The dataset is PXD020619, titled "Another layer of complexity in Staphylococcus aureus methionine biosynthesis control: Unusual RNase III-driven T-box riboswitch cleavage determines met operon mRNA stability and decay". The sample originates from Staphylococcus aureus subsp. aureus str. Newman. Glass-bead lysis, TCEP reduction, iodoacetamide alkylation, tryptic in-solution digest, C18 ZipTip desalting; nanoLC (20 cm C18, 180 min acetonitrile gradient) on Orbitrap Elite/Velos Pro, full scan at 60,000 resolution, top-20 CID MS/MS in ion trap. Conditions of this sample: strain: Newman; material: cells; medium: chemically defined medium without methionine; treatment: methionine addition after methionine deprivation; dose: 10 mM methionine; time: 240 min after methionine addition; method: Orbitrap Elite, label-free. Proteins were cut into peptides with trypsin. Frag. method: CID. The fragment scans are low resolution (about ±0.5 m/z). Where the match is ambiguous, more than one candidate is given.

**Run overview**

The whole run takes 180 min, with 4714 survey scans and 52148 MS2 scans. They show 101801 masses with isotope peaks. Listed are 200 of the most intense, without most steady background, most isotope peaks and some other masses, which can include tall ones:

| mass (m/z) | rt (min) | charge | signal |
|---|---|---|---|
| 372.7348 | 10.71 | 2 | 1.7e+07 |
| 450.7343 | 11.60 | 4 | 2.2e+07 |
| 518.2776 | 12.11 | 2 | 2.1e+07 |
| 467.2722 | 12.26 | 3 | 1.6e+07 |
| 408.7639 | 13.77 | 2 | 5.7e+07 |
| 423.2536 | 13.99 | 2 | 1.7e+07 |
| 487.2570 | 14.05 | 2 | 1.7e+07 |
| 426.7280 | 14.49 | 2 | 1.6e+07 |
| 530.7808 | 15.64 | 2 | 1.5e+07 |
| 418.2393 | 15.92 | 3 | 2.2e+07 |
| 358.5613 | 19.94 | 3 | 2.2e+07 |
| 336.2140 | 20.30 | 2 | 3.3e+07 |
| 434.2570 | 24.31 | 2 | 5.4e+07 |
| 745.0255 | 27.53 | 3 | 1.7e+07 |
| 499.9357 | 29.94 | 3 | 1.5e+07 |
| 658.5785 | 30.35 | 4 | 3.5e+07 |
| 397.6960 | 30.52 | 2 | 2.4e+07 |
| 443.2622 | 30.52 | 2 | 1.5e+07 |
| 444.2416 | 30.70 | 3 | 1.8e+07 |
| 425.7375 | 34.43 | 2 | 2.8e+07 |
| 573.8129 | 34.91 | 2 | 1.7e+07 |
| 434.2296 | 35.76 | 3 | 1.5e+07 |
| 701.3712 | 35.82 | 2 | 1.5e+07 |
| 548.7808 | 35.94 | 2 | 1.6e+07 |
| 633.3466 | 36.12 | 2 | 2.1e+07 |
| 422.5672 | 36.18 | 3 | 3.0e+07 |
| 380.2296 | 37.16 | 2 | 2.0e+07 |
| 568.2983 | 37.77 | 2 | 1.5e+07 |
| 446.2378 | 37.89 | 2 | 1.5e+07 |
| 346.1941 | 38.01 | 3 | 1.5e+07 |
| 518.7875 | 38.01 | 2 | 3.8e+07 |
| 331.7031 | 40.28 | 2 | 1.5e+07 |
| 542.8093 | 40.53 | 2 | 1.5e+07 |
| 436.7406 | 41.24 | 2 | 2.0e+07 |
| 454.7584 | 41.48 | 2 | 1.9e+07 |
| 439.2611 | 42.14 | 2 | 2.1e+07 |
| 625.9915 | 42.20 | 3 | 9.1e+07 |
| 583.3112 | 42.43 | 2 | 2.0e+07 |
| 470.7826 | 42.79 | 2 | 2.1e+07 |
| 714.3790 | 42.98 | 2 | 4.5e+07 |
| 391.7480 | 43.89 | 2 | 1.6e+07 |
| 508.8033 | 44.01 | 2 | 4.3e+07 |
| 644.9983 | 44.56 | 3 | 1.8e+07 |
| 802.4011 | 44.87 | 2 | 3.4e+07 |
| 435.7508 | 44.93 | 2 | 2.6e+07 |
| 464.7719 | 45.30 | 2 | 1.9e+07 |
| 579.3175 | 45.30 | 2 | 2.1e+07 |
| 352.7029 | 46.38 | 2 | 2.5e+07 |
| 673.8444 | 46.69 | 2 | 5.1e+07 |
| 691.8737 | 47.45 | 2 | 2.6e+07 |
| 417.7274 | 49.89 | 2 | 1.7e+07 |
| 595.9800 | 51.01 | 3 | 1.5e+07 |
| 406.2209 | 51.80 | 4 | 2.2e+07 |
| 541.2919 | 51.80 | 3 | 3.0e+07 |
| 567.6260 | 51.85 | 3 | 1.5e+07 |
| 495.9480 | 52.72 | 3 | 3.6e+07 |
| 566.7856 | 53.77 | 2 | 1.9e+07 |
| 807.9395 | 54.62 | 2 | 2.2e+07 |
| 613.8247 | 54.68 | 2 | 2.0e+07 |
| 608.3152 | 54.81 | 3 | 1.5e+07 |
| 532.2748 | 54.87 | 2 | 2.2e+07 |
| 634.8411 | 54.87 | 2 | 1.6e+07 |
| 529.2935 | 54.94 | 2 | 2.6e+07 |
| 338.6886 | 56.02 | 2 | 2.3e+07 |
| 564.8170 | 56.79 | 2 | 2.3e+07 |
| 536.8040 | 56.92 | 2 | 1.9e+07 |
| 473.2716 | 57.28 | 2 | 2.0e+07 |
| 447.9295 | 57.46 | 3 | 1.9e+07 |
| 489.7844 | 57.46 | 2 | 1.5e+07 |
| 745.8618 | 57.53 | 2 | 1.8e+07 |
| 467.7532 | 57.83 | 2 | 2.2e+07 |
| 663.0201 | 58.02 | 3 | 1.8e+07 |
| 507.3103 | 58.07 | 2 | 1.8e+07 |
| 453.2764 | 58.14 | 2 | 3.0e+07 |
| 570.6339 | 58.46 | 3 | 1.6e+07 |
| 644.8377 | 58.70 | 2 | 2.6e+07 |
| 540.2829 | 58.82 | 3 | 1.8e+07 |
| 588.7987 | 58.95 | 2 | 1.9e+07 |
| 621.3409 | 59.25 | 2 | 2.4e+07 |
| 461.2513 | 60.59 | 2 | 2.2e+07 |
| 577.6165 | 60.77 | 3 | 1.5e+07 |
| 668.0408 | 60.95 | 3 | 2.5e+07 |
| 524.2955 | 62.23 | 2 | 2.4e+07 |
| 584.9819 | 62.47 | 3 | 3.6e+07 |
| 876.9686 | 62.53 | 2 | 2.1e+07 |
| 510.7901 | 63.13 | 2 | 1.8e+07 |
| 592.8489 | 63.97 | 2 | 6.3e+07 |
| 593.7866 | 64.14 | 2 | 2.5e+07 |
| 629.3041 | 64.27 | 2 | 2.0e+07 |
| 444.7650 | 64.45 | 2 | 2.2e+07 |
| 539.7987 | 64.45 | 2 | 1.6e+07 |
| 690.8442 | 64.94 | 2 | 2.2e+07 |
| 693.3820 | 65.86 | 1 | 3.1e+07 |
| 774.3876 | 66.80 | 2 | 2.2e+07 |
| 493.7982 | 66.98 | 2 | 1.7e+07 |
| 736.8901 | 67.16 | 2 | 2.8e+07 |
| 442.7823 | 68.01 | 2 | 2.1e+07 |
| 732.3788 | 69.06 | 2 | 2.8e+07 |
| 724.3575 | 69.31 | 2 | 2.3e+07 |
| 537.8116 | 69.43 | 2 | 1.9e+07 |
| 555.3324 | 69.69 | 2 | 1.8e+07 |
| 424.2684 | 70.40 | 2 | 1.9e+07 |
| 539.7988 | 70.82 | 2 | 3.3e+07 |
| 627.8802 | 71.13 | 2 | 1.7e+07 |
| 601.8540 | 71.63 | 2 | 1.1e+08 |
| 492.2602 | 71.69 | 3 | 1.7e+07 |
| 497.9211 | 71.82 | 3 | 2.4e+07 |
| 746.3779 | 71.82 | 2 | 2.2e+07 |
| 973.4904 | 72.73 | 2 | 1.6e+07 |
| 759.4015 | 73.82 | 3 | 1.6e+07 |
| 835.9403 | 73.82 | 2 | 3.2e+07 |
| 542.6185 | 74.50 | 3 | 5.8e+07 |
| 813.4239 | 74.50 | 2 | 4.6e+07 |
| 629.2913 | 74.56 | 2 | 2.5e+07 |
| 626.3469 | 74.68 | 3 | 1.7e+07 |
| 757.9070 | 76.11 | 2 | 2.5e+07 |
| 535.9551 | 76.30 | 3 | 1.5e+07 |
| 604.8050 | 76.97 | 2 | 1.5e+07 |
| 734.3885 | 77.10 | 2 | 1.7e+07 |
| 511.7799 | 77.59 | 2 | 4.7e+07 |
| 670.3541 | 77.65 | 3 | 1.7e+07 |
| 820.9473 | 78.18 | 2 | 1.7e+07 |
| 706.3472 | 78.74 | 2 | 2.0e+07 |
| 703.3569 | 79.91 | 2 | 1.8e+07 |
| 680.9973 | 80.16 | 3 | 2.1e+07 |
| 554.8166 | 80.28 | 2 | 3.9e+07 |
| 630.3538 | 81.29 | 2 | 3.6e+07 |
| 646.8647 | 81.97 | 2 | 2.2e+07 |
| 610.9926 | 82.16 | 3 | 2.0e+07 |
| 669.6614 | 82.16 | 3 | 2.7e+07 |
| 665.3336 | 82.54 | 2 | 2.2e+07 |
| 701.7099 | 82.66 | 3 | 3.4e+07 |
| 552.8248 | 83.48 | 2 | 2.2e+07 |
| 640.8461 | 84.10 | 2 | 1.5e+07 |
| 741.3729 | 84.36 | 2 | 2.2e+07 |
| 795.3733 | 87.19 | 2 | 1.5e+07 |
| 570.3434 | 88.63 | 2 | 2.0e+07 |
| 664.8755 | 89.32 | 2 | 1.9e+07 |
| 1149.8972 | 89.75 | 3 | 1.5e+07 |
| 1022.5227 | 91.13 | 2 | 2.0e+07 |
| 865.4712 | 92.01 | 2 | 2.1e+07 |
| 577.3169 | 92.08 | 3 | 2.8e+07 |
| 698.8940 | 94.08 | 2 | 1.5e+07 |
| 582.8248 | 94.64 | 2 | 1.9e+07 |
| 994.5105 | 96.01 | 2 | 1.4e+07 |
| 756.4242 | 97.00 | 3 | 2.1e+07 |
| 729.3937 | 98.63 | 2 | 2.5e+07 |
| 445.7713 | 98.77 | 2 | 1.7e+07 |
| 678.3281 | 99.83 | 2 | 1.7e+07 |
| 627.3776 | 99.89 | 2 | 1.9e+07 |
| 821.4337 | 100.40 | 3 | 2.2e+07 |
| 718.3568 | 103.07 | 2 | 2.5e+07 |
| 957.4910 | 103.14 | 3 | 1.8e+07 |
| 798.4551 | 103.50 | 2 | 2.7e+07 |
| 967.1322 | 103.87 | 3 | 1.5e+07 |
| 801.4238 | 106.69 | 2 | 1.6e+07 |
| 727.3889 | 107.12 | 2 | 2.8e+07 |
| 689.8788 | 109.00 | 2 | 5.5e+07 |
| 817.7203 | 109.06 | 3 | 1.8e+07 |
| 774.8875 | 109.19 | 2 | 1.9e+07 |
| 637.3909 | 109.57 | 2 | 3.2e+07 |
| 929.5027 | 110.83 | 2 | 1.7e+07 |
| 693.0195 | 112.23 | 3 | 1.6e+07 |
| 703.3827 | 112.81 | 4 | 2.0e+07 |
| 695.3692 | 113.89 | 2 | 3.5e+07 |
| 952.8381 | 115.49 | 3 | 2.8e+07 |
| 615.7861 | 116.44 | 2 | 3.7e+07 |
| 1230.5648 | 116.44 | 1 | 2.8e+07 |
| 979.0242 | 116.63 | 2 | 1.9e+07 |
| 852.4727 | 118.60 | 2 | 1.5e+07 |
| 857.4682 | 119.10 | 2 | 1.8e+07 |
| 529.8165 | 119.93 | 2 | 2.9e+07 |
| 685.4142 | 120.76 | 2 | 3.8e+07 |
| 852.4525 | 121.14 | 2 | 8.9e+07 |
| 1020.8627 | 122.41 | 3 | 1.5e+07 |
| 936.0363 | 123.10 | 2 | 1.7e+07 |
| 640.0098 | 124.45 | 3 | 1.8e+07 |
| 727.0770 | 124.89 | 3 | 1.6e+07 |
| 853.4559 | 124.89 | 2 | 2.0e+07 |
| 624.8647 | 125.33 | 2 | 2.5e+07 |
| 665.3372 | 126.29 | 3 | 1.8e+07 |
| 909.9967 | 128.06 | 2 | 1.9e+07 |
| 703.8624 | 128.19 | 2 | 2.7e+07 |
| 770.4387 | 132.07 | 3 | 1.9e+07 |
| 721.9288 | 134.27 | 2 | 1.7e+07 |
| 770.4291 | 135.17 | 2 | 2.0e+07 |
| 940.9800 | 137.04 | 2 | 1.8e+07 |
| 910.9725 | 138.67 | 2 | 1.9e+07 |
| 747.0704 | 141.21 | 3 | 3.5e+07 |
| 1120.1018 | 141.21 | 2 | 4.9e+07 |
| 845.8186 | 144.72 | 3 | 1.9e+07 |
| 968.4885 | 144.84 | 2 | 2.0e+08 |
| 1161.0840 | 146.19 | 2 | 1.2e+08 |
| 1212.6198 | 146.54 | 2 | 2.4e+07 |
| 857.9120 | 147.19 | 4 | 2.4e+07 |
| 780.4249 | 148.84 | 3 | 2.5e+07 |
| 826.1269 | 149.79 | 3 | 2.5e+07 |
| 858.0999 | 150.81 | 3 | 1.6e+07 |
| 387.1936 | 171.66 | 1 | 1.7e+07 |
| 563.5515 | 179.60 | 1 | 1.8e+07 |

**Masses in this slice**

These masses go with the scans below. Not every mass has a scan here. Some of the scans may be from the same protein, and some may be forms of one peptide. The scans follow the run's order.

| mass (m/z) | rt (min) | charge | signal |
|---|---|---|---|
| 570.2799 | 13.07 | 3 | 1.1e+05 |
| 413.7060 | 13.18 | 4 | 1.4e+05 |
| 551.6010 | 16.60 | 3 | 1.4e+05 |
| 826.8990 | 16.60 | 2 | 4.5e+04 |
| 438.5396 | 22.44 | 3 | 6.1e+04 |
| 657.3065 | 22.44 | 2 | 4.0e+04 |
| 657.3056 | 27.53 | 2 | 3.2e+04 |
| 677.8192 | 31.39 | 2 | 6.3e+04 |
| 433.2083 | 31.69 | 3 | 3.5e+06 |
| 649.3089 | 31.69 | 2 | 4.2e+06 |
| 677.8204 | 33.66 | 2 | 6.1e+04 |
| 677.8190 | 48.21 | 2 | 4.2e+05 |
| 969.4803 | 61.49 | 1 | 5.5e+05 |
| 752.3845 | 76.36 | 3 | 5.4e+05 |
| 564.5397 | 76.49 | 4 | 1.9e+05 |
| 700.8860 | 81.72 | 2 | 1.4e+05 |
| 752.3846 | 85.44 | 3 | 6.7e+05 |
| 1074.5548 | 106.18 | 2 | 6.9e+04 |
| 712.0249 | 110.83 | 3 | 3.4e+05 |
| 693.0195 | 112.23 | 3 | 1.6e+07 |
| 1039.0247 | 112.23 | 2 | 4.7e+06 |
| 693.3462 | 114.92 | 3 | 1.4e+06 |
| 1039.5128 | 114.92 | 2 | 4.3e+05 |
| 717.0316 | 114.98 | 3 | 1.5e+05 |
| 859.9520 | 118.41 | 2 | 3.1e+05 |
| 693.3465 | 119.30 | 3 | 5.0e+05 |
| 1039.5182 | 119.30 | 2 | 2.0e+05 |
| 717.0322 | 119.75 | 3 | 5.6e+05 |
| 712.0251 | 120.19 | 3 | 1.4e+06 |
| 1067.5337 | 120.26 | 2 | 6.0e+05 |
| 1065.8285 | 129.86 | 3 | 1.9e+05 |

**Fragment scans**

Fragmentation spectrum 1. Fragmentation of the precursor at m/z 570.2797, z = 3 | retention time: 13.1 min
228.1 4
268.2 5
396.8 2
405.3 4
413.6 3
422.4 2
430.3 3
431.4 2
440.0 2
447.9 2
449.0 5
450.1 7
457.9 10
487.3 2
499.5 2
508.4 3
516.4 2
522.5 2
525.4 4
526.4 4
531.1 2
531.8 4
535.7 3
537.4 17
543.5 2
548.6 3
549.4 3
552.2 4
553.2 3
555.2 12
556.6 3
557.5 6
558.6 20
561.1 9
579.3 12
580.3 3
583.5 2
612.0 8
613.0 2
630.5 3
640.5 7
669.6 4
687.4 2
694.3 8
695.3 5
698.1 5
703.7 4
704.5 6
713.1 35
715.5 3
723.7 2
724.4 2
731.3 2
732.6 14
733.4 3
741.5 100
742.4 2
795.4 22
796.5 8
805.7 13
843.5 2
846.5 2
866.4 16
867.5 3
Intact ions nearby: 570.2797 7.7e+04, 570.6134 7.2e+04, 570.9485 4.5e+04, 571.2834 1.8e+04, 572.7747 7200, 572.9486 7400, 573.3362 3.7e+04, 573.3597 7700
Sequence: none found

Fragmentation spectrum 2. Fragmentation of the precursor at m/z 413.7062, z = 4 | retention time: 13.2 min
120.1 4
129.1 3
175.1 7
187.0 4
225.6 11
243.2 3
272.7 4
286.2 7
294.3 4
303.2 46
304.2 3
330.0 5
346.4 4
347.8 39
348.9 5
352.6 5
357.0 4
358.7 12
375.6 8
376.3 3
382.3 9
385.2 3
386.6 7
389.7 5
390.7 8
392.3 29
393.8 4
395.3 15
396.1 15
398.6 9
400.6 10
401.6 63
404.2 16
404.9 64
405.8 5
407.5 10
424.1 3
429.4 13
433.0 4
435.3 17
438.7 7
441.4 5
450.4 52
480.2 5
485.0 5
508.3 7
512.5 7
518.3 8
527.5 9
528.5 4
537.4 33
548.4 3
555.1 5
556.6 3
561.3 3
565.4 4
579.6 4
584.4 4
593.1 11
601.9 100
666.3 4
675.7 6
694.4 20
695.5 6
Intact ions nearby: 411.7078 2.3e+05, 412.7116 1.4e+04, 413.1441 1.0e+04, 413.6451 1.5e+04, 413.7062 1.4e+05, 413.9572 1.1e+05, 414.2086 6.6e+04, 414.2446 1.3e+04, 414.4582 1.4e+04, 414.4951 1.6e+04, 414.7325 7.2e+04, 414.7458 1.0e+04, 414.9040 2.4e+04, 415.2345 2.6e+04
Sequence: VKSDNNKATDEFQR
Estimated probability: 0.99
Fragment annotation: y1 175.1, y3^2+ 225.6, y2 303.2, y5^2+ 347.8, b10^3+ 358.7, y6^2+ 398.6, b11^3+ 401.6, b8^2+ 429.4, y3 450.4, y13^3+ 518.3, b5-NH3 527.5, b10^2+ 537.4, b11-H2O^2+ 593.1, b11^2+ 601.9, y5 694.4, y5 13C 695.5

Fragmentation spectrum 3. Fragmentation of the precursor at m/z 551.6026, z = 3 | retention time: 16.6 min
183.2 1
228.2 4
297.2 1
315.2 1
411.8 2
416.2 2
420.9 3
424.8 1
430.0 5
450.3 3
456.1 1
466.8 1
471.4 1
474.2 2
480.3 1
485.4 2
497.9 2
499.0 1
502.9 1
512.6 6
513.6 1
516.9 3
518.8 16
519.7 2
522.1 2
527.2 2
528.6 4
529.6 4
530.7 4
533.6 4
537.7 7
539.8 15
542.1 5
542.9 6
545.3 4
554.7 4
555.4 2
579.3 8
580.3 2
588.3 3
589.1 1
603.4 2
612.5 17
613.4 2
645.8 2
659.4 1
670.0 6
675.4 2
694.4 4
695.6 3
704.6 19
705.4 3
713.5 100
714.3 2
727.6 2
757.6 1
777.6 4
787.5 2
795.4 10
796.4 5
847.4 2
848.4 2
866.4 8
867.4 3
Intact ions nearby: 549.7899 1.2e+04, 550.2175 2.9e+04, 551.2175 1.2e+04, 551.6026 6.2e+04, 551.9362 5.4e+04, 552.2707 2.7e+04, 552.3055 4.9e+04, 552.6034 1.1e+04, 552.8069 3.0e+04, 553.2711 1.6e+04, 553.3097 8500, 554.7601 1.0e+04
Compared with scan 2, the neutral mass is about 0.99 Da heavier. Recurring here: scan 2's b10^2+, y3, y5 and y13^3+.
Sequence: VKSDN[Deamidated]NKATDEFQR
Estimated probability: 0.85
Other candidates: VKSDNN[Deamidated]KATDEFQR [0.10]
The fragments leave the site open.
Fragment annotation, assuming the first: b2 228.2, b8^2+ 430.0, y3 450.3, y8^2+ 497.9, y13^3+ 518.8, b10^2+ 537.7, b5 545.3, y9^2+ 554.7, y4 579.3, y4 13C 580.3, y10^2+ 612.5, y11^2+ 670.0, y5 694.4, y12-H2O^2+ 704.6, y12^2+ 713.5, y6 795.4, y6 13C 796.4, y7 866.4, y7 13C 867.4

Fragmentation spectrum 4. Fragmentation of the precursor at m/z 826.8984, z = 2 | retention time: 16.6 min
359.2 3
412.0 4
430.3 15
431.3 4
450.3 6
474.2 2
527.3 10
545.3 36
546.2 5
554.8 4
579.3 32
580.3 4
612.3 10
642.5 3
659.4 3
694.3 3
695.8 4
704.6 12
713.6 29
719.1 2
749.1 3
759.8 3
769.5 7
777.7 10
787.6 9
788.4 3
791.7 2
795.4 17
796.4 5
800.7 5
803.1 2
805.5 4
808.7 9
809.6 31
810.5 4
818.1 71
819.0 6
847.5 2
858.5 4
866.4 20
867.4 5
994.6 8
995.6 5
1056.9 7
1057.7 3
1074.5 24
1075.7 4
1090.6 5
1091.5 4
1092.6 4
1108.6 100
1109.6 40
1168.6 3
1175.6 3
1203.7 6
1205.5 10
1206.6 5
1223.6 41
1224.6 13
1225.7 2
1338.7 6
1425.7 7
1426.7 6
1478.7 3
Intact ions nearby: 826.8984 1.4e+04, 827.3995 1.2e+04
Same neutral mass as scan 3, at another charge and at about the same time. Shared peaks include that scan's y3, y4, y5, y6, y7, y9^2+, y10^2+ and y12^2+.
Sequence: VKSDN[Deamidated]NKATDEFQR
Estimated probability: 0.98
Fragment annotation: b4 430.3, b4 13C 431.3, y3 450.3, b5-H2O 527.3, b5 545.3, b5 13C 546.2, y9^2+ 554.8, y4 579.3, y4 13C 580.3, y10^2+ 612.3, b6 659.4, y5 694.3, y12-H2O^2+ 704.6, y12^2+ 713.6, b7-H2O 769.5, y13^2+ 777.7, y6 795.4, y6 13C 796.4, precursor-H2O^2+ 818.1, b8 858.5, y7 866.4, y7 13C 867.4, y8 994.6, y8 13C 995.6, b10 1074.5, y9-H2O 1090.6, y9 1108.6, y9 13C 1109.6, a11 1175.6, b11 1203.7, y10-H2O 1205.5, y10 1223.6, y10 13C 1224.6, y11 1338.7, y12 1425.7, y12 13C 1426.7, b13 1478.7

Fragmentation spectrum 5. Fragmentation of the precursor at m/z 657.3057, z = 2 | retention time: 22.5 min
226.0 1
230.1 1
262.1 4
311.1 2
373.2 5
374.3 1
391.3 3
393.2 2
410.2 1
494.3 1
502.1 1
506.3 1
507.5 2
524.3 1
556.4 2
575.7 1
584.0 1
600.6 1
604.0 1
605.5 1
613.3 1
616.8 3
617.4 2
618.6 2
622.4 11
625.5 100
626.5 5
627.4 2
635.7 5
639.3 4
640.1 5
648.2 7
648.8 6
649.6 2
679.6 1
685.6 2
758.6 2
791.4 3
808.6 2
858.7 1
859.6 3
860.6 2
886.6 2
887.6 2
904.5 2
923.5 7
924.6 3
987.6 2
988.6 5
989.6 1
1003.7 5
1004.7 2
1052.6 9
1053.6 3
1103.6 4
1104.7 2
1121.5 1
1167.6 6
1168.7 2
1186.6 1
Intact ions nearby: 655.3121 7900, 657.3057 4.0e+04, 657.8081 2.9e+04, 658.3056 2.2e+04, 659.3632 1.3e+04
Sequence: YM[Oxidation]VIREDEDK
Estimated probability: 0.99
Fragment annotation: y2 262.1, y3-H2O 373.2, y3-H2O 13C 374.3, y3 391.3, y7-H2O 886.6, y7 904.5, b7 923.5, b7 13C 924.6, y8 1003.7, y8 13C 1004.7, b8 1052.6, b8 13C 1053.6, b9 1167.6, b9 13C 1168.7

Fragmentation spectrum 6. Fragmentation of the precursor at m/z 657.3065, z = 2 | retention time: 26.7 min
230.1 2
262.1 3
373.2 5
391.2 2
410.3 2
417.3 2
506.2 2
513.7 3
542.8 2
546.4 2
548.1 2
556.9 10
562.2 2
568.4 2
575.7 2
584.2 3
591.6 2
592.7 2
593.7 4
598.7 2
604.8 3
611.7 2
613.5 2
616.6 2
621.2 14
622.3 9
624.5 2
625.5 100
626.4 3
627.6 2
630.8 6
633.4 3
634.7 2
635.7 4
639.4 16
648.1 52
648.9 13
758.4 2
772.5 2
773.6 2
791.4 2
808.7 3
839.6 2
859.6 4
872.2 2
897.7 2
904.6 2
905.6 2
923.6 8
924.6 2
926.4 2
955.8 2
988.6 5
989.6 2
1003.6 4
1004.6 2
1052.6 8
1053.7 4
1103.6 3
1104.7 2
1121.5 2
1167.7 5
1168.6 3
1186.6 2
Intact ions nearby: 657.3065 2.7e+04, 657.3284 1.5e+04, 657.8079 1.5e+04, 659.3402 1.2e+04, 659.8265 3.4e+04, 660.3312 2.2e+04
Same precursor as scan 5, but 4 min later. Shared peaks include that scan's b7, b8, b9, y2 and y8.
Sequence: YM[Oxidation]VIREDEDK
Estimated probability: 0.99
Fragment annotation: y2 262.1, y3-H2O 373.2, b3 410.3, precursor-H2O^2+ 648.1, y6-H2O 773.6, b6 808.7, b7 923.6, b7 13C 924.6, y8 1003.6, y8 13C 1004.6, b8 1052.6, b8 13C 1053.7, b9 1167.7, b9 13C 1168.6

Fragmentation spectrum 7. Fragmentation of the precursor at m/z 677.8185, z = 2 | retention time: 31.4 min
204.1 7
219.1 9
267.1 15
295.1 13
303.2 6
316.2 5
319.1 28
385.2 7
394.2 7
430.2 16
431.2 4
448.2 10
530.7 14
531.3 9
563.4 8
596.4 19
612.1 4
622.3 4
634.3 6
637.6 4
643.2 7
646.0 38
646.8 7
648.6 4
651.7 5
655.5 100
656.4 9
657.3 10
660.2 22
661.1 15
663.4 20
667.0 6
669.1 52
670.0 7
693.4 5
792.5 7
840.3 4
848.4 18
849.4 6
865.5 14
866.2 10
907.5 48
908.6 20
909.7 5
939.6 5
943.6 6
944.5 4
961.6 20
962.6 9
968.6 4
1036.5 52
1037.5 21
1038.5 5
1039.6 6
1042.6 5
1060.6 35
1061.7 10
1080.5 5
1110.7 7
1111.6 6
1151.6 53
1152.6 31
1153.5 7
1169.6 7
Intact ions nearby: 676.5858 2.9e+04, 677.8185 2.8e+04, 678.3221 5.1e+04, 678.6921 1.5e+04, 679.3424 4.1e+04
Sequence: unknown

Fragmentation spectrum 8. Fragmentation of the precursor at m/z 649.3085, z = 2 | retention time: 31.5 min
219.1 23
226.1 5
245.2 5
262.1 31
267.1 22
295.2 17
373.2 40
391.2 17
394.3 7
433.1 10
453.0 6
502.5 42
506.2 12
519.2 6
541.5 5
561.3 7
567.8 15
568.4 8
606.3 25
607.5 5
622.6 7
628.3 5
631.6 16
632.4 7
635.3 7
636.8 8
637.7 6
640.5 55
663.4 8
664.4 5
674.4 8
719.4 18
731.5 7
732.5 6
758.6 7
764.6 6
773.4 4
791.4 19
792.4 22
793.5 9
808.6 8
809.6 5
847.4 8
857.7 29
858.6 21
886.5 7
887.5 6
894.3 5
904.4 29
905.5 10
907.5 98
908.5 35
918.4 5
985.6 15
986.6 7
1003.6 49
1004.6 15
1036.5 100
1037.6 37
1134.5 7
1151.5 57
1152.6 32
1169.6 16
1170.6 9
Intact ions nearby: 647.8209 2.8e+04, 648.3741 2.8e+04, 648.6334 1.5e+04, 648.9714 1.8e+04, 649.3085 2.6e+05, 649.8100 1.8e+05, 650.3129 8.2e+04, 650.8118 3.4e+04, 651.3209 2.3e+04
Compared with scan 5, this peptide measures about 15.99 Da lighter. Recurring here: that scan's y2, y3, y7 and y8. Shifted by that mass: scan 5's b7 to 907.5, b8 to 1036.5, b9 to 1151.5.
Sequence: YMVIREDEDK
Estimated probability: 0.99
Fragment annotation: y2-NH3 245.2, y2 262.1, a2 267.1, b2 295.2, y3-H2O 373.2, y3 391.2, b3 394.3, y7^2+ 453.0, y8^2+ 502.5, y4 506.2, y5 635.3, precursor-H2O^2+ 640.5, b5 663.4, b5 13C 664.4, y6-H2O 773.4, y6 791.4, b6 792.4, b6 13C 793.5, y7-H2O 886.5, y7 904.4, y7 13C 905.5, b7 907.5, b7 13C 908.5, y8-H2O 985.6, y8-H2O 13C 986.6, y8 1003.6, y8 13C 1004.6, b8 1036.5, b8 13C 1037.6, b9 1151.5, b9 13C 1152.6

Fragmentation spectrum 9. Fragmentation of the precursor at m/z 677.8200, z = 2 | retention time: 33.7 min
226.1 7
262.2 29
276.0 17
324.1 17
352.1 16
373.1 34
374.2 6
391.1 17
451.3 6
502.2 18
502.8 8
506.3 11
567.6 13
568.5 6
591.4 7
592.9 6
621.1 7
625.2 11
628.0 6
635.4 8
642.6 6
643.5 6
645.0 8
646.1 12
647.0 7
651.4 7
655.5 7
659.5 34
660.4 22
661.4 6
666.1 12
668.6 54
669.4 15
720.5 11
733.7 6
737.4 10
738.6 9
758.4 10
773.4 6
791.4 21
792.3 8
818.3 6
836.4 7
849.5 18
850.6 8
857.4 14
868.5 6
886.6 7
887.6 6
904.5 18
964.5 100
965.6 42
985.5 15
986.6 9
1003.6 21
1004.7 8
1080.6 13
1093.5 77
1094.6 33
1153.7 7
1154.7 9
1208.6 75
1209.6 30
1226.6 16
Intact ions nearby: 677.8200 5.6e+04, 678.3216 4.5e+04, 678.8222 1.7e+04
Relative to scan 8, the neutral mass is about 57.02 Da heavier. The peaks in common include scan 8's y2, y3, y4, y5, y6, y7, y8 and y8^2+. Moved by the same mass: scan 8's b2 to 352.1, b3 to 451.3, b5 to 720.5, b6 to 849.5, b7 to 964.5.
Sequence: [Carbamidomethyl]-YMVIREDEDK
Estimated probability: 0.75
Other candidates: something else [0.25]
Fragment annotation: y2 262.2, a2 324.1, b2 352.1, y3 391.1, b3 451.3, y8^2+ 502.2, y4 506.3, y5 635.4, precursor-H2O^2+ 668.6, b5 720.5, y6-H2O 773.4, y6 791.4, y6 13C 792.3, b6 849.5, b6 13C 850.6, y7-H2O 886.6, y7 904.5, b7 964.5, b7 13C 965.6, y8-H2O 985.5, y8-H2O 13C 986.6, y8 1003.6, y8 13C 1004.7, b8 1093.5, b8 13C 1094.6, b9 1208.6, b9 13C 1209.6

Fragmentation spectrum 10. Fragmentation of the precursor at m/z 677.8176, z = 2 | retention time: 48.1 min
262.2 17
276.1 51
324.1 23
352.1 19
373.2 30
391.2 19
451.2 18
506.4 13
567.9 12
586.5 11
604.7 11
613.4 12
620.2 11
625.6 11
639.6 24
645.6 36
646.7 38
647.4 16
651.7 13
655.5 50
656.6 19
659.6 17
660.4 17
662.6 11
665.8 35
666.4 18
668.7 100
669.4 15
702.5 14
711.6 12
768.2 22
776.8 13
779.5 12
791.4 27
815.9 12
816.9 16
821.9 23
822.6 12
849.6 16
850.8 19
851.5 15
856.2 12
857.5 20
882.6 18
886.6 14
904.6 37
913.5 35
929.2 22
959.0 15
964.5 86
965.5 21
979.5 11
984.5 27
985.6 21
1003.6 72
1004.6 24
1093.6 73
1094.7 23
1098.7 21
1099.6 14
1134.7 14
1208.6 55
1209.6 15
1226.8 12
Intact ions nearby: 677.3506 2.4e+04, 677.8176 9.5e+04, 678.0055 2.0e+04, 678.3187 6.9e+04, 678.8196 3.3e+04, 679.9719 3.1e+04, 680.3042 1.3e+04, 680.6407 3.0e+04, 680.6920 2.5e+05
Against scan 8, this peptide measures about 57.02 Da heavier. The peaks in common include scan 8's y2, y3, y4, y6, y7 and y8. Moved by the same mass: that scan's b2 to 352.1, b3 to 451.2, b6 to 849.6, b7 to 964.5, b8 to 1093.6.
Sequence: [Carbamidomethyl]-YMVIREDEDK
Estimated probability: 0.85
Other candidates: something else [0.15]
Fragment annotation: y2 262.2, b2 352.1, y3 391.2, b3 451.2, y4 506.4, y9^2+ 567.9, precursor-H2O^2+ 668.7, b5-H2O 702.5, y6 791.4, b6 849.6, y7-H2O 886.6, y7 904.6, b7 964.5, b7 13C 965.5, y8 1003.6, y8 13C 1004.6, b8 1093.6, b8 13C 1094.7, y9 1134.7, b9 1208.6, b9 13C 1209.6

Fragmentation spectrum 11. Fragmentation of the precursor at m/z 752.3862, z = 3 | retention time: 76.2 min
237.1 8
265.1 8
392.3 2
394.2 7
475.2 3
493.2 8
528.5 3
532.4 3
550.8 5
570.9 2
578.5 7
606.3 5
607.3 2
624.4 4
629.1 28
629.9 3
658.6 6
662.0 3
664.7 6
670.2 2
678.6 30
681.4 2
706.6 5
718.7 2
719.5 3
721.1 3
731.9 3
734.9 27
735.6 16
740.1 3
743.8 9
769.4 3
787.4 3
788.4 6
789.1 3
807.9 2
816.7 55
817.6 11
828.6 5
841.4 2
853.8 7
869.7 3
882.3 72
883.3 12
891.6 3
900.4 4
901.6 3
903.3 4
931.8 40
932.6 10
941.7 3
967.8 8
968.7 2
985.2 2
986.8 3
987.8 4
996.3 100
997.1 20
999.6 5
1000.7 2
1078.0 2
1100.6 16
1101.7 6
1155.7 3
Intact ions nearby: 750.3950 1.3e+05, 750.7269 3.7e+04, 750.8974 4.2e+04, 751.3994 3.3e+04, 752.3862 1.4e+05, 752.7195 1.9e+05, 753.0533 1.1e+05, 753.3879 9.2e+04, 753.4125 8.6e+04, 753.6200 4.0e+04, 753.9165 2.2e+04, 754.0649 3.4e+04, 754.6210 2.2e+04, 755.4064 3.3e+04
Sequence: TYEVMYIVRPNIEEDAK[Carbamidomethyl]K
Estimated probability: 0.35
Other candidates: TYEVMYIVRPNIEED[Carbamidomethyl]AKK [0.15]; TYEVMYIVRPNIE[Carbamidomethyl]EDAKK [0.10]; TYEVMYIVRPNIEE[Carbamidomethyl]DAKK [0.10]; something else [0.30]
The fragments leave the site open.
Fragment annotation, assuming the first: a2 237.1, b2 265.1, b3 394.2, b4-H2O 475.2, b4 493.2, y9^2+ 550.8, b9^2+ 578.5, b5-H2O 606.3, b5-H2O 13C 607.3, b5 624.4, y10^2+ 629.1, y11^2+ 678.6, y12^2+ 734.9, b6 787.4, y13^2+ 816.7, b14^2+ 869.7, y14^2+ 882.3, b7 900.4, b7 13C 901.6, y15^2+ 931.8, y16^2+ 996.3, b8 999.6, b8 13C 1000.7, y9 1100.6, y9 13C 1101.7, b9 1155.7

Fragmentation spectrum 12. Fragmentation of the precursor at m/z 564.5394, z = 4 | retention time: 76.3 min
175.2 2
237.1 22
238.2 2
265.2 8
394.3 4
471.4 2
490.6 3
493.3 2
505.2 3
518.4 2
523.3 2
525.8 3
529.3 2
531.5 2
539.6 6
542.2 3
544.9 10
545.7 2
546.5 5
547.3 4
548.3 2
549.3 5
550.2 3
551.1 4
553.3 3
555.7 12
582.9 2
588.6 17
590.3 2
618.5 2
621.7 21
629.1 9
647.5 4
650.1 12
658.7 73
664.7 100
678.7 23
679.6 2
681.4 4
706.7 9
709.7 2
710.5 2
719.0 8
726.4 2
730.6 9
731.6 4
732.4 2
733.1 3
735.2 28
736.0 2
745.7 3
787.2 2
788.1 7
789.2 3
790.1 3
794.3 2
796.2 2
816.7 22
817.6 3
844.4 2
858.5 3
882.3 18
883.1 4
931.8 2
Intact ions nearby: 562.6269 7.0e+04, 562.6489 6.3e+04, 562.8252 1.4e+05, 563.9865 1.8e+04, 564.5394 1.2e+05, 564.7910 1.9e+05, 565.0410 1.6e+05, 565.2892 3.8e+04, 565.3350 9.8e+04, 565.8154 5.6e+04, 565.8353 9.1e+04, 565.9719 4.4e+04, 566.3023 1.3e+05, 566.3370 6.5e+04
Sequence: TYEVMYIVRPNIEEDAK[Carbamidomethyl]K
Estimated probability: 0.25
Other candidates: TYEVM[Carbamidomethyl]YIVRPNIEEDAKK [0.20]; TYEVMYIVRPNIEED[Carbamidomethyl]AKK [0.10]; TYEVMYIVRPNIE[Carbamidomethyl]EDAKK [0.05]; something else [0.40]
The fragments leave the site open.
Fragment annotation, assuming the first: a2 237.1, b2 265.2, y13^3+ 544.9, y9^2+ 551.1, y14^3+ 588.6, y15^3+ 621.7, y10^2+ 629.1, y5 647.5, y16-H2O^3+ 658.7, y16^3+ 664.7, y11^2+ 678.7, y17^3+ 719.0, y12^2+ 735.2, b6 787.2, y13^2+ 816.7, y14^2+ or b7-H2O 882.3

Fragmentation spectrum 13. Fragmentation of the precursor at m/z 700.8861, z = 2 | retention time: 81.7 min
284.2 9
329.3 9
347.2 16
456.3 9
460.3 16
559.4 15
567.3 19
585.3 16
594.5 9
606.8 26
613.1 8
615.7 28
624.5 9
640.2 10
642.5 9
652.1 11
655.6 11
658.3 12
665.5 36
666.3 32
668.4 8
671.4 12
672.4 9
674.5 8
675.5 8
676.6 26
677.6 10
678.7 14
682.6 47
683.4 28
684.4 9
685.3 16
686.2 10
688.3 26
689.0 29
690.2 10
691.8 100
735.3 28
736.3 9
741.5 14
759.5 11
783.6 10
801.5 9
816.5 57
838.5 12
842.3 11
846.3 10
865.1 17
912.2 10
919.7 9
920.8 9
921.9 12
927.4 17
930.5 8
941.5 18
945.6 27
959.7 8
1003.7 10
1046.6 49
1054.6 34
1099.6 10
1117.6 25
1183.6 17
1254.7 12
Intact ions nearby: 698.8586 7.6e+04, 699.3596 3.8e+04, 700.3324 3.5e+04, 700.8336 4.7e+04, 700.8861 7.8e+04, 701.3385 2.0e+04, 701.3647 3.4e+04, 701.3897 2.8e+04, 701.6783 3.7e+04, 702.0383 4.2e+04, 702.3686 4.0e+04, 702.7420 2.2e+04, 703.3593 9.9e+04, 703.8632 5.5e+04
Sequence: GILATEGAEVLEAK
Estimated probability: 0.99
Fragment annotation: b3 284.2, y3-H2O 329.3, y3 347.2, b5 456.3, y4 460.3, y5 559.4, b6-H2O 567.3, b6 585.3, b7 642.5, y6-NH3 671.4, y6 688.3, precursor-H2O^2+ 691.8, y7 759.5, y8 816.5, b10 941.5, y9 945.6, y10 1046.6, b11 1054.6, y11-H2O 1099.6, y11 1117.6, b12 1183.6, b13 1254.7

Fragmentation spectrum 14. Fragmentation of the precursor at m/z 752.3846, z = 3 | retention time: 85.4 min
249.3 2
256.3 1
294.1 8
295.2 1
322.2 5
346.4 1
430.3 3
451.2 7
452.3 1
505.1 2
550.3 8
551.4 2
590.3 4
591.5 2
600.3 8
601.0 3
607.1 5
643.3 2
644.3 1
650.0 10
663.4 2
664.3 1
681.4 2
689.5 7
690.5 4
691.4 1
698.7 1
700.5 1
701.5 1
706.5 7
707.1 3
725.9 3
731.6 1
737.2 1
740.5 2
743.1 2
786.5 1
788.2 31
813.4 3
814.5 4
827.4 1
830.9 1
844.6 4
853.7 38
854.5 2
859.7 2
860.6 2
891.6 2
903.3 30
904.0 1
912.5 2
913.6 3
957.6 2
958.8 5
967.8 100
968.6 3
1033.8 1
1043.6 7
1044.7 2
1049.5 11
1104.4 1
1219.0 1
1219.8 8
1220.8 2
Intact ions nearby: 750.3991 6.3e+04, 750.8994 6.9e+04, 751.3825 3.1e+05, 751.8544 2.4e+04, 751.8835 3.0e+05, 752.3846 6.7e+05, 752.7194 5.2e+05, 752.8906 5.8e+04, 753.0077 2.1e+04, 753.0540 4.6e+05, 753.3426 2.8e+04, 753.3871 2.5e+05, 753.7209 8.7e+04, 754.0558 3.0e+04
Sequence: [Carbamidomethyl]-TYEVMYIVRPNIEEDAKK
Estimated probability: 0.85
Other candidates: something else [0.15]
Fragment annotation: a2 294.1, b2 322.2, b3 451.2, b3 13C 452.3, b4 550.3, b4 13C 551.4, y5 590.3, y10^2+ 600.3, b9^2+ 607.1, y11^2+ 650.0, y12^2+ 706.5, y13^2+ 788.2, y7-H2O 814.5, y14^2+ 853.7, y15^2+ 903.3, y16^2+ 967.8, y9 1043.6, y9 13C 1044.7, y17^2+ 1049.5

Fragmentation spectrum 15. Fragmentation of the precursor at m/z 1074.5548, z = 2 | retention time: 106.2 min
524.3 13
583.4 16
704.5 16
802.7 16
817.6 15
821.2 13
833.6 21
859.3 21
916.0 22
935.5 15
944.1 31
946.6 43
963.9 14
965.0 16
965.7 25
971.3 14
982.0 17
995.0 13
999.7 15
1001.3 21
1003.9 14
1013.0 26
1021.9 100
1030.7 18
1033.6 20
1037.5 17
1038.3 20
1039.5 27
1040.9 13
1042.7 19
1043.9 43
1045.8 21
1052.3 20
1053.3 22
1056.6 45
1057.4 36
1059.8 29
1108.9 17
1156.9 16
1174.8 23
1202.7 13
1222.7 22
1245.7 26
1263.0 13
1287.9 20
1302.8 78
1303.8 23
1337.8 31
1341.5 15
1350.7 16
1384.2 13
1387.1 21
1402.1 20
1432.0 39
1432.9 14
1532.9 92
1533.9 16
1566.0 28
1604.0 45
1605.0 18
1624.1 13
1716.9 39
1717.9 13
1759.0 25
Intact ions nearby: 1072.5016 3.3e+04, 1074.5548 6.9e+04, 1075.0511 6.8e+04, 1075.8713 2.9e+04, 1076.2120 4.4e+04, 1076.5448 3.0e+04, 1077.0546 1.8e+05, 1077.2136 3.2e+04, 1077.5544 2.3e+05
Sequence: FNGILATEGAEVLEAKDWGK
Estimated probability: 0.99
Fragment annotation: y6 704.5, y15^2+ 802.7, y7 833.6, y16^2+ 859.3, y18^2+ 944.1, y8 946.6, y19^2+ 1001.3, y9 1045.8, y10 1174.8, b12 1202.7, y11 1245.7, y12 1302.8, y12 13C 1303.8, y13 1432.0, y13 13C 1432.9, y14 1532.9, y14 13C 1533.9, y15 1604.0, y15 13C 1605.0, y16 1716.9, y16 13C 1717.9, b17 1759.0

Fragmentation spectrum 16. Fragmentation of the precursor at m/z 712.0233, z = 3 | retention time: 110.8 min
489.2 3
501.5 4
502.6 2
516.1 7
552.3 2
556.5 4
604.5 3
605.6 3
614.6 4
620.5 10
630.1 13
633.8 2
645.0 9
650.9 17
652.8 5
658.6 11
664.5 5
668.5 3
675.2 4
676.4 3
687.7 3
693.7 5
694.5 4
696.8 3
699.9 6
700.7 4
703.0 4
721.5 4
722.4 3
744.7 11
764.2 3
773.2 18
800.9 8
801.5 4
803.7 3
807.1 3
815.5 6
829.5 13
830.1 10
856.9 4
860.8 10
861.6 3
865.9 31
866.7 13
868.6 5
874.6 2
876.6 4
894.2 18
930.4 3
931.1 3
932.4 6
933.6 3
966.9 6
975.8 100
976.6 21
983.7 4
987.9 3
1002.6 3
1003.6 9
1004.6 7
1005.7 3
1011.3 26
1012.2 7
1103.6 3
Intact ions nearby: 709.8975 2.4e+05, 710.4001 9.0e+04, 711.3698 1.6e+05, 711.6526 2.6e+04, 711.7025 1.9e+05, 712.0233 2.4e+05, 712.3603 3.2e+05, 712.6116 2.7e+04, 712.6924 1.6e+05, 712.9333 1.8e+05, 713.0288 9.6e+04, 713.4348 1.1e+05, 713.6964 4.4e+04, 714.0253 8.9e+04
Sequence: LAYE[Carbamidomethyl]INDFKDGFYNIVR
Estimated probability: 0.35
Other candidates: LAYEIND[Carbamidomethyl]FKDGFYNIVR [0.20]; LAYEINDFK[Carbamidomethyl]DGFYNIVR [0.10]; something else [0.35]
The fragments leave the site open.
Fragment annotation, assuming the first: y10^2+ 630.1, y15^3+ 650.9, y12^2+ 744.7, y14^2+ 894.2, y15^2+ 975.8, y16^2+ 1011.3

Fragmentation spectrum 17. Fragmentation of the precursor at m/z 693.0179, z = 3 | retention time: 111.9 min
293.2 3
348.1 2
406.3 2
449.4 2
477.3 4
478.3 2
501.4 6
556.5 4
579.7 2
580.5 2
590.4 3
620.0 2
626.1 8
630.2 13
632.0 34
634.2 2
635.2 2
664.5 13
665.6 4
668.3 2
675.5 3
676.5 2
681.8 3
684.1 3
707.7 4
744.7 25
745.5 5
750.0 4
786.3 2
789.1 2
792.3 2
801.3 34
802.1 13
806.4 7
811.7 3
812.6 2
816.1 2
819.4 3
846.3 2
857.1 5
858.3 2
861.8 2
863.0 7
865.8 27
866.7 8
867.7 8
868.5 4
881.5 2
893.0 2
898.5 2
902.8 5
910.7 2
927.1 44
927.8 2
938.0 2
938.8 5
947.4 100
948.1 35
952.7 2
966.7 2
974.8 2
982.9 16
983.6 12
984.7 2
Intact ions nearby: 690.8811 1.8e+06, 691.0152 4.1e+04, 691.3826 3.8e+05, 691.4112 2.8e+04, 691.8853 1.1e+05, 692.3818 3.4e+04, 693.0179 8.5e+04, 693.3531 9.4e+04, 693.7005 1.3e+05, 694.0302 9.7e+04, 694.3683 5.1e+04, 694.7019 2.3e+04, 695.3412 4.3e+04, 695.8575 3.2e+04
Sequence: LAYEINDFKDGFYNIVR
Estimated probability: 0.99
Fragment annotation: b4 477.3, y4 501.4, y9^2+ 556.5, b5 590.4, y10^2+ 630.2, y15^3+ 632.0, y5 664.5, y5 13C 665.6, y12^2+ 744.7, b13^2+ 789.1, y13^2+ 801.3, y6 811.7, y6 13C 812.6, b7 819.4, y14^2+ 865.8, b15^2+ 902.8, y15^2+ 947.4, y16^2+ 982.9, y8 983.6, y8 13C 984.7

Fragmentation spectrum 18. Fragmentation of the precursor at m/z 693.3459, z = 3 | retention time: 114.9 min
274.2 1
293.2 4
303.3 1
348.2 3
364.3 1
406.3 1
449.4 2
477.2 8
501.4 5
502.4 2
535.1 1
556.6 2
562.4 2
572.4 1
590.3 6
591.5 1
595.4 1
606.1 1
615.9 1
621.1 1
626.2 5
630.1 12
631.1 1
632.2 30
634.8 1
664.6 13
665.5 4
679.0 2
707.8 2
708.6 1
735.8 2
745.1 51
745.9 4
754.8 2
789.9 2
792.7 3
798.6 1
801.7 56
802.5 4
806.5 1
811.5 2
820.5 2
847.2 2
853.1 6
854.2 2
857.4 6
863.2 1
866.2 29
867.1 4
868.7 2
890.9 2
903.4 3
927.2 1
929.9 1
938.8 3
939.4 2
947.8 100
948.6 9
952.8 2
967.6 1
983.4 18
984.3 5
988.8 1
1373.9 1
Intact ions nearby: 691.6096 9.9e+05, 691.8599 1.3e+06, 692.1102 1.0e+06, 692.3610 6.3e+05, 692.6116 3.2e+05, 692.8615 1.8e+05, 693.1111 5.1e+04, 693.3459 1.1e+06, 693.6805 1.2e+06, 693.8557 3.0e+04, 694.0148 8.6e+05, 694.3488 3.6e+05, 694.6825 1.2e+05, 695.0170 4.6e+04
Relative to scan 17, this peptide measures about 0.98 Da heavier. Shared peaks include that scan's y6, y9^2+, y10^2+, y12^2+, y13^2+, y14^2+, y15^2+ and y15^3+.
Sequence: LAYEIN[Deamidated]DFKDGFYNIVR
Estimated probability: 0.95
Fragment annotation: b3 348.2, b4 477.2, y4 501.4, y4 13C 502.4, y9^2+ 556.6, a5 562.4, b5 590.3, b5 13C 591.5, y10^2+ 630.1, y15^3+ 632.2, y5 664.6, y5 13C 665.5, y12^2+ 745.1, y13^2+ 801.7, y6 811.5, b7 820.5, y14^2+ 866.2, y15^2+ 947.8, y8 or y16^2+ 983.4

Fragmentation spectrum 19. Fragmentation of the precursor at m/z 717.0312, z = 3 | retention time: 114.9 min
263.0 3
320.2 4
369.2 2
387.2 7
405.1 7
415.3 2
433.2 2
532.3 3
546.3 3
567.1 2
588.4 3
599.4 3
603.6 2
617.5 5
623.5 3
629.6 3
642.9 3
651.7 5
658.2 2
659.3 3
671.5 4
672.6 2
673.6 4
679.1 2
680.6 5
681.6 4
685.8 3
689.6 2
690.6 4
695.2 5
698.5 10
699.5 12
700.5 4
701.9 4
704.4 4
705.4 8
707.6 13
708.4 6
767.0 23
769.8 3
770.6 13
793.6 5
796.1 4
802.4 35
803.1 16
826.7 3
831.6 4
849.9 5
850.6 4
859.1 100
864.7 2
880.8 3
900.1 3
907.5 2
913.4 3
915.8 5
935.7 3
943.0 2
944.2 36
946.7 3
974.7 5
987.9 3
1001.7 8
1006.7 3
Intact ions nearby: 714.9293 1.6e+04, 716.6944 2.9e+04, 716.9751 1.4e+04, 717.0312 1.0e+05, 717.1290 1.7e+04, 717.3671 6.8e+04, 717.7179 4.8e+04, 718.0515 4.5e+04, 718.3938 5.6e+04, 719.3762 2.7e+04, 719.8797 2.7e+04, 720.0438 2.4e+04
Compared with scan 15, the neutral mass is about 0.98 Da heavier. The peaks in common include scan 15's y6, y15^2+, y16^2+ and y18^2+.
Sequence: FN[Deamidated]GILATEGAEVLEAKDWGK
Estimated probability: 0.98
Fragment annotation: b2 263.0, b3 320.2, b4 433.2, b5 546.3, b6 617.5, y6 704.4, y13-H2O^2+ 707.6, y14^2+ 767.0, y15^2+ 802.4, y16^2+ 859.1, y18^2+ 944.2

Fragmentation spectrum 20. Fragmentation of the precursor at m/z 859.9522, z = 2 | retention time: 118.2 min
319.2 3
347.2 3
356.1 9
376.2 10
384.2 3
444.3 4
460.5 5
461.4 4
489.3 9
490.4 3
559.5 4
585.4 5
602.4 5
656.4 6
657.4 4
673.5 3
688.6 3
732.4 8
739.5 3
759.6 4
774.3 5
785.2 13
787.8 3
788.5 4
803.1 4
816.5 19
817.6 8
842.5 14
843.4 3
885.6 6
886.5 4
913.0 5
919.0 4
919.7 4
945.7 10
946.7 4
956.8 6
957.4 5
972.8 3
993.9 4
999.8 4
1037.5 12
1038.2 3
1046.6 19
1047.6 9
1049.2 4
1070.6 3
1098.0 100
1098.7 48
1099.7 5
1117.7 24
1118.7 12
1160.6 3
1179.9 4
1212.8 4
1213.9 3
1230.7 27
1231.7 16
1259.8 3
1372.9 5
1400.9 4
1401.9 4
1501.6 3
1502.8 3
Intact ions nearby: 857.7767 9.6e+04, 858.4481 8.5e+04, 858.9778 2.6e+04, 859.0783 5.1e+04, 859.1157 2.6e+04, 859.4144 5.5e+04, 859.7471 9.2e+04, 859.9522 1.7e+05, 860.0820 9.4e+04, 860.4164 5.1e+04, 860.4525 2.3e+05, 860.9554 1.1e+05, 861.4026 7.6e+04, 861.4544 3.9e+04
Compared with scan 13, this peptide measures about 318.13 Da heavier. Shared peaks include scan 13's y4, y5, y6, y7, y8, y9, y10 and y11. Shifted by that mass: that scan's b3 to 602.4 (b5 here), b10 to 1259.8 (b12 here).
Sequence: [Carbamidomethyl]-FNGILATEGAEVLEAK
Estimated probability: 0.70
Other candidates: something else [0.30]
Fragment annotation: b2 319.2, y3 347.2, b3 376.2, y4 460.5, b4 489.3, b4 13C 490.4, y5 559.5, b5-NH3 585.4, b5 602.4, b6-NH3 656.4, b6 673.5, y6 688.6, y7 759.6, y8 816.5, y8 13C 817.6, b8-H2O 885.6, y9 945.7, y9 13C 946.7, y10 1046.6, y10 13C 1047.6, y11 1117.7, y11 13C 1118.7, b11 1160.6, y12-H2O 1212.8, y12-H2O 13C 1213.9, y12 1230.7, y12 13C 1231.7, b12 1259.8, y14 1400.9, y14 13C 1401.9

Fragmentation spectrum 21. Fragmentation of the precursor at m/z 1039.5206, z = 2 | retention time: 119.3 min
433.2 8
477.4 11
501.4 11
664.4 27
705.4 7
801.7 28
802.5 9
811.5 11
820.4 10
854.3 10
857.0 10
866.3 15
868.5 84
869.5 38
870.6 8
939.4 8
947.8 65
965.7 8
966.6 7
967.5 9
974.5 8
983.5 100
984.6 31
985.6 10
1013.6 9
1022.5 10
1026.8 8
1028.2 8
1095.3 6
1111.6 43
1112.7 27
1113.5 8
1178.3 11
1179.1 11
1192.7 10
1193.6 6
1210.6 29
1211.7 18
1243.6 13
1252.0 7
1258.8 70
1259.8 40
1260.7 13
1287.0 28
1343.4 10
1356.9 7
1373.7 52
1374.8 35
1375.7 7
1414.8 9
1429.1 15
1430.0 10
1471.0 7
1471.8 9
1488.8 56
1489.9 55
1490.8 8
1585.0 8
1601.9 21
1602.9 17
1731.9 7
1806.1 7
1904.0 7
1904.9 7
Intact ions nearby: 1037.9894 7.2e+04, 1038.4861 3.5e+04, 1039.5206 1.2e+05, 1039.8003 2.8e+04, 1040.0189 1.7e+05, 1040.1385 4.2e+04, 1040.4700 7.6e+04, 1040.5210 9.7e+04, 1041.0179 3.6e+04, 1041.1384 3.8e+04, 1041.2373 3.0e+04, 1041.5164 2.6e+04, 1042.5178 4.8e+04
The same neutral mass as scan 18, at another charge, but 4 min later. Shared peaks include scan 18's b4, b7, y4, y5, y6, y13^2+ and y15^2+.
Sequence: LAYEIN[Deamidated]DFKDGFYNIVR
Estimated probability: 0.99
Fragment annotation: b4 477.4, y4 501.4, y5 664.4, b6 705.4, y13^2+ 801.7, y6 811.5, b7 820.4, y14-H2O^2+ 857.0, y7 868.5, y7 13C 869.5, y15^2+ 947.8, b8 967.5, y8 983.5, y8 13C 984.6, y9 1111.6, y9 13C 1112.7, b10-H2O 1192.7, b10 1210.6, b10 13C 1211.7, y10 1258.8, y10 13C 1259.8, y11 1373.7, y11 13C 1374.8, b12 1414.8, y12 1488.8, y12 13C 1489.9, y13 1601.9, y13 13C 1602.9, b16 1904.0, b16 13C 1904.9

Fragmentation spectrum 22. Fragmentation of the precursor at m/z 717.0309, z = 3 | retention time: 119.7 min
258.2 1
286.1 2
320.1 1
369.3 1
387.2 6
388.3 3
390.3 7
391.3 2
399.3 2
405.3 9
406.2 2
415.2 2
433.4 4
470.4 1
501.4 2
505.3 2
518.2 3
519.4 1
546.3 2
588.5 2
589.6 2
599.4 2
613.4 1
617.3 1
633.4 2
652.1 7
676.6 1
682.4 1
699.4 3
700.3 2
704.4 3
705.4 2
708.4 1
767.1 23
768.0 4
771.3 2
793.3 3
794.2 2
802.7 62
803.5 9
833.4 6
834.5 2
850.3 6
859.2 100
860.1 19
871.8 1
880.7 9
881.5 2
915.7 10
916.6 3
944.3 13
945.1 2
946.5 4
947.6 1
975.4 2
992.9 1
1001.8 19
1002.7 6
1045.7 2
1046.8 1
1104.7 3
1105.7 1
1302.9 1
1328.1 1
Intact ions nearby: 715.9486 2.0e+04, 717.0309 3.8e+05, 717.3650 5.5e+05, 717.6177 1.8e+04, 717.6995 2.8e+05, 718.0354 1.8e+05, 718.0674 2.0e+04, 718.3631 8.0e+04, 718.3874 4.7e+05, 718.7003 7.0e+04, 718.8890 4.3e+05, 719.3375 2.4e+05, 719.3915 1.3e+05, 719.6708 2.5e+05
The same precursor as scan 19, but 5 min later. The peaks in common include scan 19's b4, y6, y14^2+, y15^2+, y16^2+ and y18^2+.
Sequence: FN[Deamidated]GILATEGAEVLEAKDWGK
Estimated probability: 0.95
Fragment annotation: y3 390.3, y3 13C 391.3, a4 405.3, b4 433.4, b6-H2O 599.4, y12^2+ 652.1, y6 704.4, y14^2+ 767.1, y15^2+ 802.7, y7 833.4, y7 13C 834.5, y16^2+ 859.2, b17^2+ 880.7, y17^2+ 915.7, y18^2+ 944.3, y8 946.5, y8 13C 947.6, y19^2+ 1001.8, b11 1104.7, b11 13C 1105.7

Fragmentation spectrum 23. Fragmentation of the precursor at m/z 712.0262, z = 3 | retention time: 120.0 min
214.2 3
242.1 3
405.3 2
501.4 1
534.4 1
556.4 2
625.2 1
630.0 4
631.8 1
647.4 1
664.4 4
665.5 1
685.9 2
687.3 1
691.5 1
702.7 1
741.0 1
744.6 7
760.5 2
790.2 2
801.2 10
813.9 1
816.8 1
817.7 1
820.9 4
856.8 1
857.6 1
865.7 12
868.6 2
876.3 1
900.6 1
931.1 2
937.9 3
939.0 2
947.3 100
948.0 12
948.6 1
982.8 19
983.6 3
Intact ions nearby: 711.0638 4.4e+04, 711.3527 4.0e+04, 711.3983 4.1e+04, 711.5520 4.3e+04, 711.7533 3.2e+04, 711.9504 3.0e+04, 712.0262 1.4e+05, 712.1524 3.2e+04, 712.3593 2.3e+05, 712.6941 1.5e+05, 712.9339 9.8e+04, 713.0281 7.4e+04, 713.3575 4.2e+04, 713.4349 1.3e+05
Against scan 17, the neutral mass is about 57.02 Da heavier. The peaks in common include that scan's y5, y8, y10^2+, y12^2+, y13^2+, y15^2+ and y16^2+. Shifted by that mass, divided by the ion's charge: scan 17's b15^2+ to 931.1.
Sequence: [Carbamidomethyl]-LAYEINDFKDGFYNIVR
Estimated probability: 0.85
Other candidates: something else [0.15]
Fragment annotation: a2 214.2, b2 242.1, y10^2+ 630.0, y5 664.4, y5 13C 665.5, y12^2+ 744.6, y13^2+ 801.2, y14^2+ or b14-H2O^2+ 865.7, b15^2+ 931.1, y15-H2O^2+ 937.9, y15^2+ 947.3, y16^2+ 982.8, y8 983.6

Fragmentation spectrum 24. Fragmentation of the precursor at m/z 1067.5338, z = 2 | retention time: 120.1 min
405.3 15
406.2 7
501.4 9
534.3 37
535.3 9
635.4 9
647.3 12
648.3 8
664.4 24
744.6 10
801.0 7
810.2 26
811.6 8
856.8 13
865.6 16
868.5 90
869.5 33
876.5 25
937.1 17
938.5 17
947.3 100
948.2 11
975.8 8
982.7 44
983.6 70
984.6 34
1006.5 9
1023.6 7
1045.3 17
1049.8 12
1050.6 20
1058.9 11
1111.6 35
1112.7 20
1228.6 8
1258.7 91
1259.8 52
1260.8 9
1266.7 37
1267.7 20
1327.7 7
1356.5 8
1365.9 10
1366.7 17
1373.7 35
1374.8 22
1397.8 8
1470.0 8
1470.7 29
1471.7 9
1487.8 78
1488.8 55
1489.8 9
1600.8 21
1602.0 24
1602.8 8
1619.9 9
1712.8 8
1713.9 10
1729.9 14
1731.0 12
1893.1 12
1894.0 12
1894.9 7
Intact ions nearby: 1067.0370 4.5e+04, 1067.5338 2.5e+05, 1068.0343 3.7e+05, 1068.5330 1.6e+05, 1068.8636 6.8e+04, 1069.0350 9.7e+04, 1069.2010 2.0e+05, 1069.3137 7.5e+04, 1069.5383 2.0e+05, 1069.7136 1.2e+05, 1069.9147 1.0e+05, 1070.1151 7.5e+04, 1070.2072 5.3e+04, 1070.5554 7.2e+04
The same neutral mass as scan 23, in a different charge state and at about the same time. Recurring here: that scan's y5, y8, y12^2+, y13^2+, y15^2+ and y16^2+.
Sequence: [Carbamidomethyl]-LAYEINDFKDGFYNIVR
Estimated probability: 0.90
Fragment annotation: b3 405.3, y4 501.4, b4 534.3, b4 13C 535.3, b5 647.3, y5 664.4, y12^2+ 744.6, y13^2+ 801.0, y6 811.6, y14^2+ or b14-H2O^2+ 865.6, y7 868.5, y7 13C 869.5, b7 876.5, y15^2+ 947.3, y16^2+ 982.7, y8 983.6, y8 13C 984.6, b8-NH3 1006.5, b8 1023.6, y9 1111.6, y9 13C 1112.7, y10 1258.7, y10 13C 1259.8, b10 1266.7, b10 13C 1267.7, y11 1373.7, y11 13C 1374.8, b12 1470.7, b12 13C 1471.7, y12 1487.8, y12 13C 1488.8, y13 1600.8, y13 13C 1602.0, y14-NH3 1712.8, y14-NH3 13C 1713.9, y14 1729.9, y14 13C 1731.0, y15 1893.1, y15 13C 1894.0

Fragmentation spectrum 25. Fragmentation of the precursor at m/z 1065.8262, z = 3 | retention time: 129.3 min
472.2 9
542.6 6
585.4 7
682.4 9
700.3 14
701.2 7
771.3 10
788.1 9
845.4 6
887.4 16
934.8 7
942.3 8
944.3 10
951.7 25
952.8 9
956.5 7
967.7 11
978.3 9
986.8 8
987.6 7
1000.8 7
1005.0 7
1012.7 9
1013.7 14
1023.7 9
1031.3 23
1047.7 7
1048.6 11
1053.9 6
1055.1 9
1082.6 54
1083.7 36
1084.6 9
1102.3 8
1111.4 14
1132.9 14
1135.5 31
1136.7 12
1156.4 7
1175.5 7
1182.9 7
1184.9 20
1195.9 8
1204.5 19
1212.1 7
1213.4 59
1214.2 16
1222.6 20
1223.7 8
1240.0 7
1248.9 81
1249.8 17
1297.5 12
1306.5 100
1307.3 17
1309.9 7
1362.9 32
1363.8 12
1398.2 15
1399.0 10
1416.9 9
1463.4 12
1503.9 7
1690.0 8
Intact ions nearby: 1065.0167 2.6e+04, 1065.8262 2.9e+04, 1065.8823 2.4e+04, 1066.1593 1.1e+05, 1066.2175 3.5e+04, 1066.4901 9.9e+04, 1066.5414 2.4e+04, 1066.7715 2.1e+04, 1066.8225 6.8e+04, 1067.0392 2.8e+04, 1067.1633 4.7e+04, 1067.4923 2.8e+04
Sequence: none found

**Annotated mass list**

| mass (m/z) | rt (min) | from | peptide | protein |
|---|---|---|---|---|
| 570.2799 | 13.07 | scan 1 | unlabelled | - |
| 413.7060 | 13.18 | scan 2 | VKSDNNKATDEFQR | rpsF |
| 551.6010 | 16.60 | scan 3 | VKSDN[Deamidated]NKATDEFQR (site uncertain) | rpsF |
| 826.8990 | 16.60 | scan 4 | VKSDN[Deamidated]NKATDEFQR | rpsF |
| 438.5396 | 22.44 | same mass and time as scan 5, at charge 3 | YM[Oxidation]VIREDEDK | rpsF |
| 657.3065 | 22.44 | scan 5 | YM[Oxidation]VIREDEDK | rpsF |
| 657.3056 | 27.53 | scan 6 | YM[Oxidation]VIREDEDK | rpsF |
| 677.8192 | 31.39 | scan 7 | unlabelled | - |
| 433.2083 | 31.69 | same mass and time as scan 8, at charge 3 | YMVIREDEDK | rpsF |
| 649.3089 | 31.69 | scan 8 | YMVIREDEDK | rpsF |
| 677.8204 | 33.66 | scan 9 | [Carbamidomethyl]-YMVIREDEDK (uncertain) | rpsF, if the peptide is right |
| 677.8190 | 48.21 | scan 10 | [Carbamidomethyl]-YMVIREDEDK | rpsF |
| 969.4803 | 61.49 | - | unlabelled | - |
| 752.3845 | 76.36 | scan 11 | TYEVMYIVRPNIEEDAK[Carbamidomethyl]K (only a guess) | rpsF, if the peptide is right |
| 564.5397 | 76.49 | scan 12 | TYEVMYIVRPNIEEDAK[Carbamidomethyl]K (only a guess) | rpsF, if the peptide is right |
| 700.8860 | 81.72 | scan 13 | GILATEGAEVLEAK | rpsF |
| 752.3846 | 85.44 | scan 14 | [Carbamidomethyl]-TYEVMYIVRPNIEEDAKK | rpsF |
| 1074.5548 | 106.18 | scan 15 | FNGILATEGAEVLEAKDWGK | rpsF |
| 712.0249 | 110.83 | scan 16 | LAYE[Carbamidomethyl]INDFKDGFYNIVR (only a guess) | rpsF, if the peptide is right |
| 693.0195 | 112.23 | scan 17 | LAYEINDFKDGFYNIVR | rpsF |
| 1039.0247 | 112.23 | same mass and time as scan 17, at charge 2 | LAYEINDFKDGFYNIVR | rpsF |
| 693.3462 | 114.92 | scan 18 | LAYEIN[Deamidated]DFKDGFYNIVR | rpsF |
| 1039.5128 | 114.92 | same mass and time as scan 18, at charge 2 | LAYEIN[Deamidated]DFKDGFYNIVR | rpsF |
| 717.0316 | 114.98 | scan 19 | FN[Deamidated]GILATEGAEVLEAKDWGK | rpsF |
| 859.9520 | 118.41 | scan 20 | [Carbamidomethyl]-FNGILATEGAEVLEAK (uncertain) | rpsF, if the peptide is right |
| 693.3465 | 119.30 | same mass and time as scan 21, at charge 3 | LAYEIN[Deamidated]DFKDGFYNIVR | rpsF |
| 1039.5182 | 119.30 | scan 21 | LAYEIN[Deamidated]DFKDGFYNIVR | rpsF |
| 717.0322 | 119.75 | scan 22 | FN[Deamidated]GILATEGAEVLEAKDWGK | rpsF |
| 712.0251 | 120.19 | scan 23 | [Carbamidomethyl]-LAYEINDFKDGFYNIVR | rpsF |
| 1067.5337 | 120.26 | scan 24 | [Carbamidomethyl]-LAYEINDFKDGFYNIVR | rpsF |
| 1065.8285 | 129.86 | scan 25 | unlabelled | - |

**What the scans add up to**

- Scans 2, 3, 4, 5, 6, 8, 10, 13, 14, 15, 17, 18, 19, 21, 22, 23 and 24: 6 peptides of Small ribosomal subunit protein bS6 (rpsF, A6QE47). These scans cover residues 3-20, 26-45, 48-78 and 89-98 of its 98 residues. Scans 9, 11, 12, 16 and 20 may belong here too.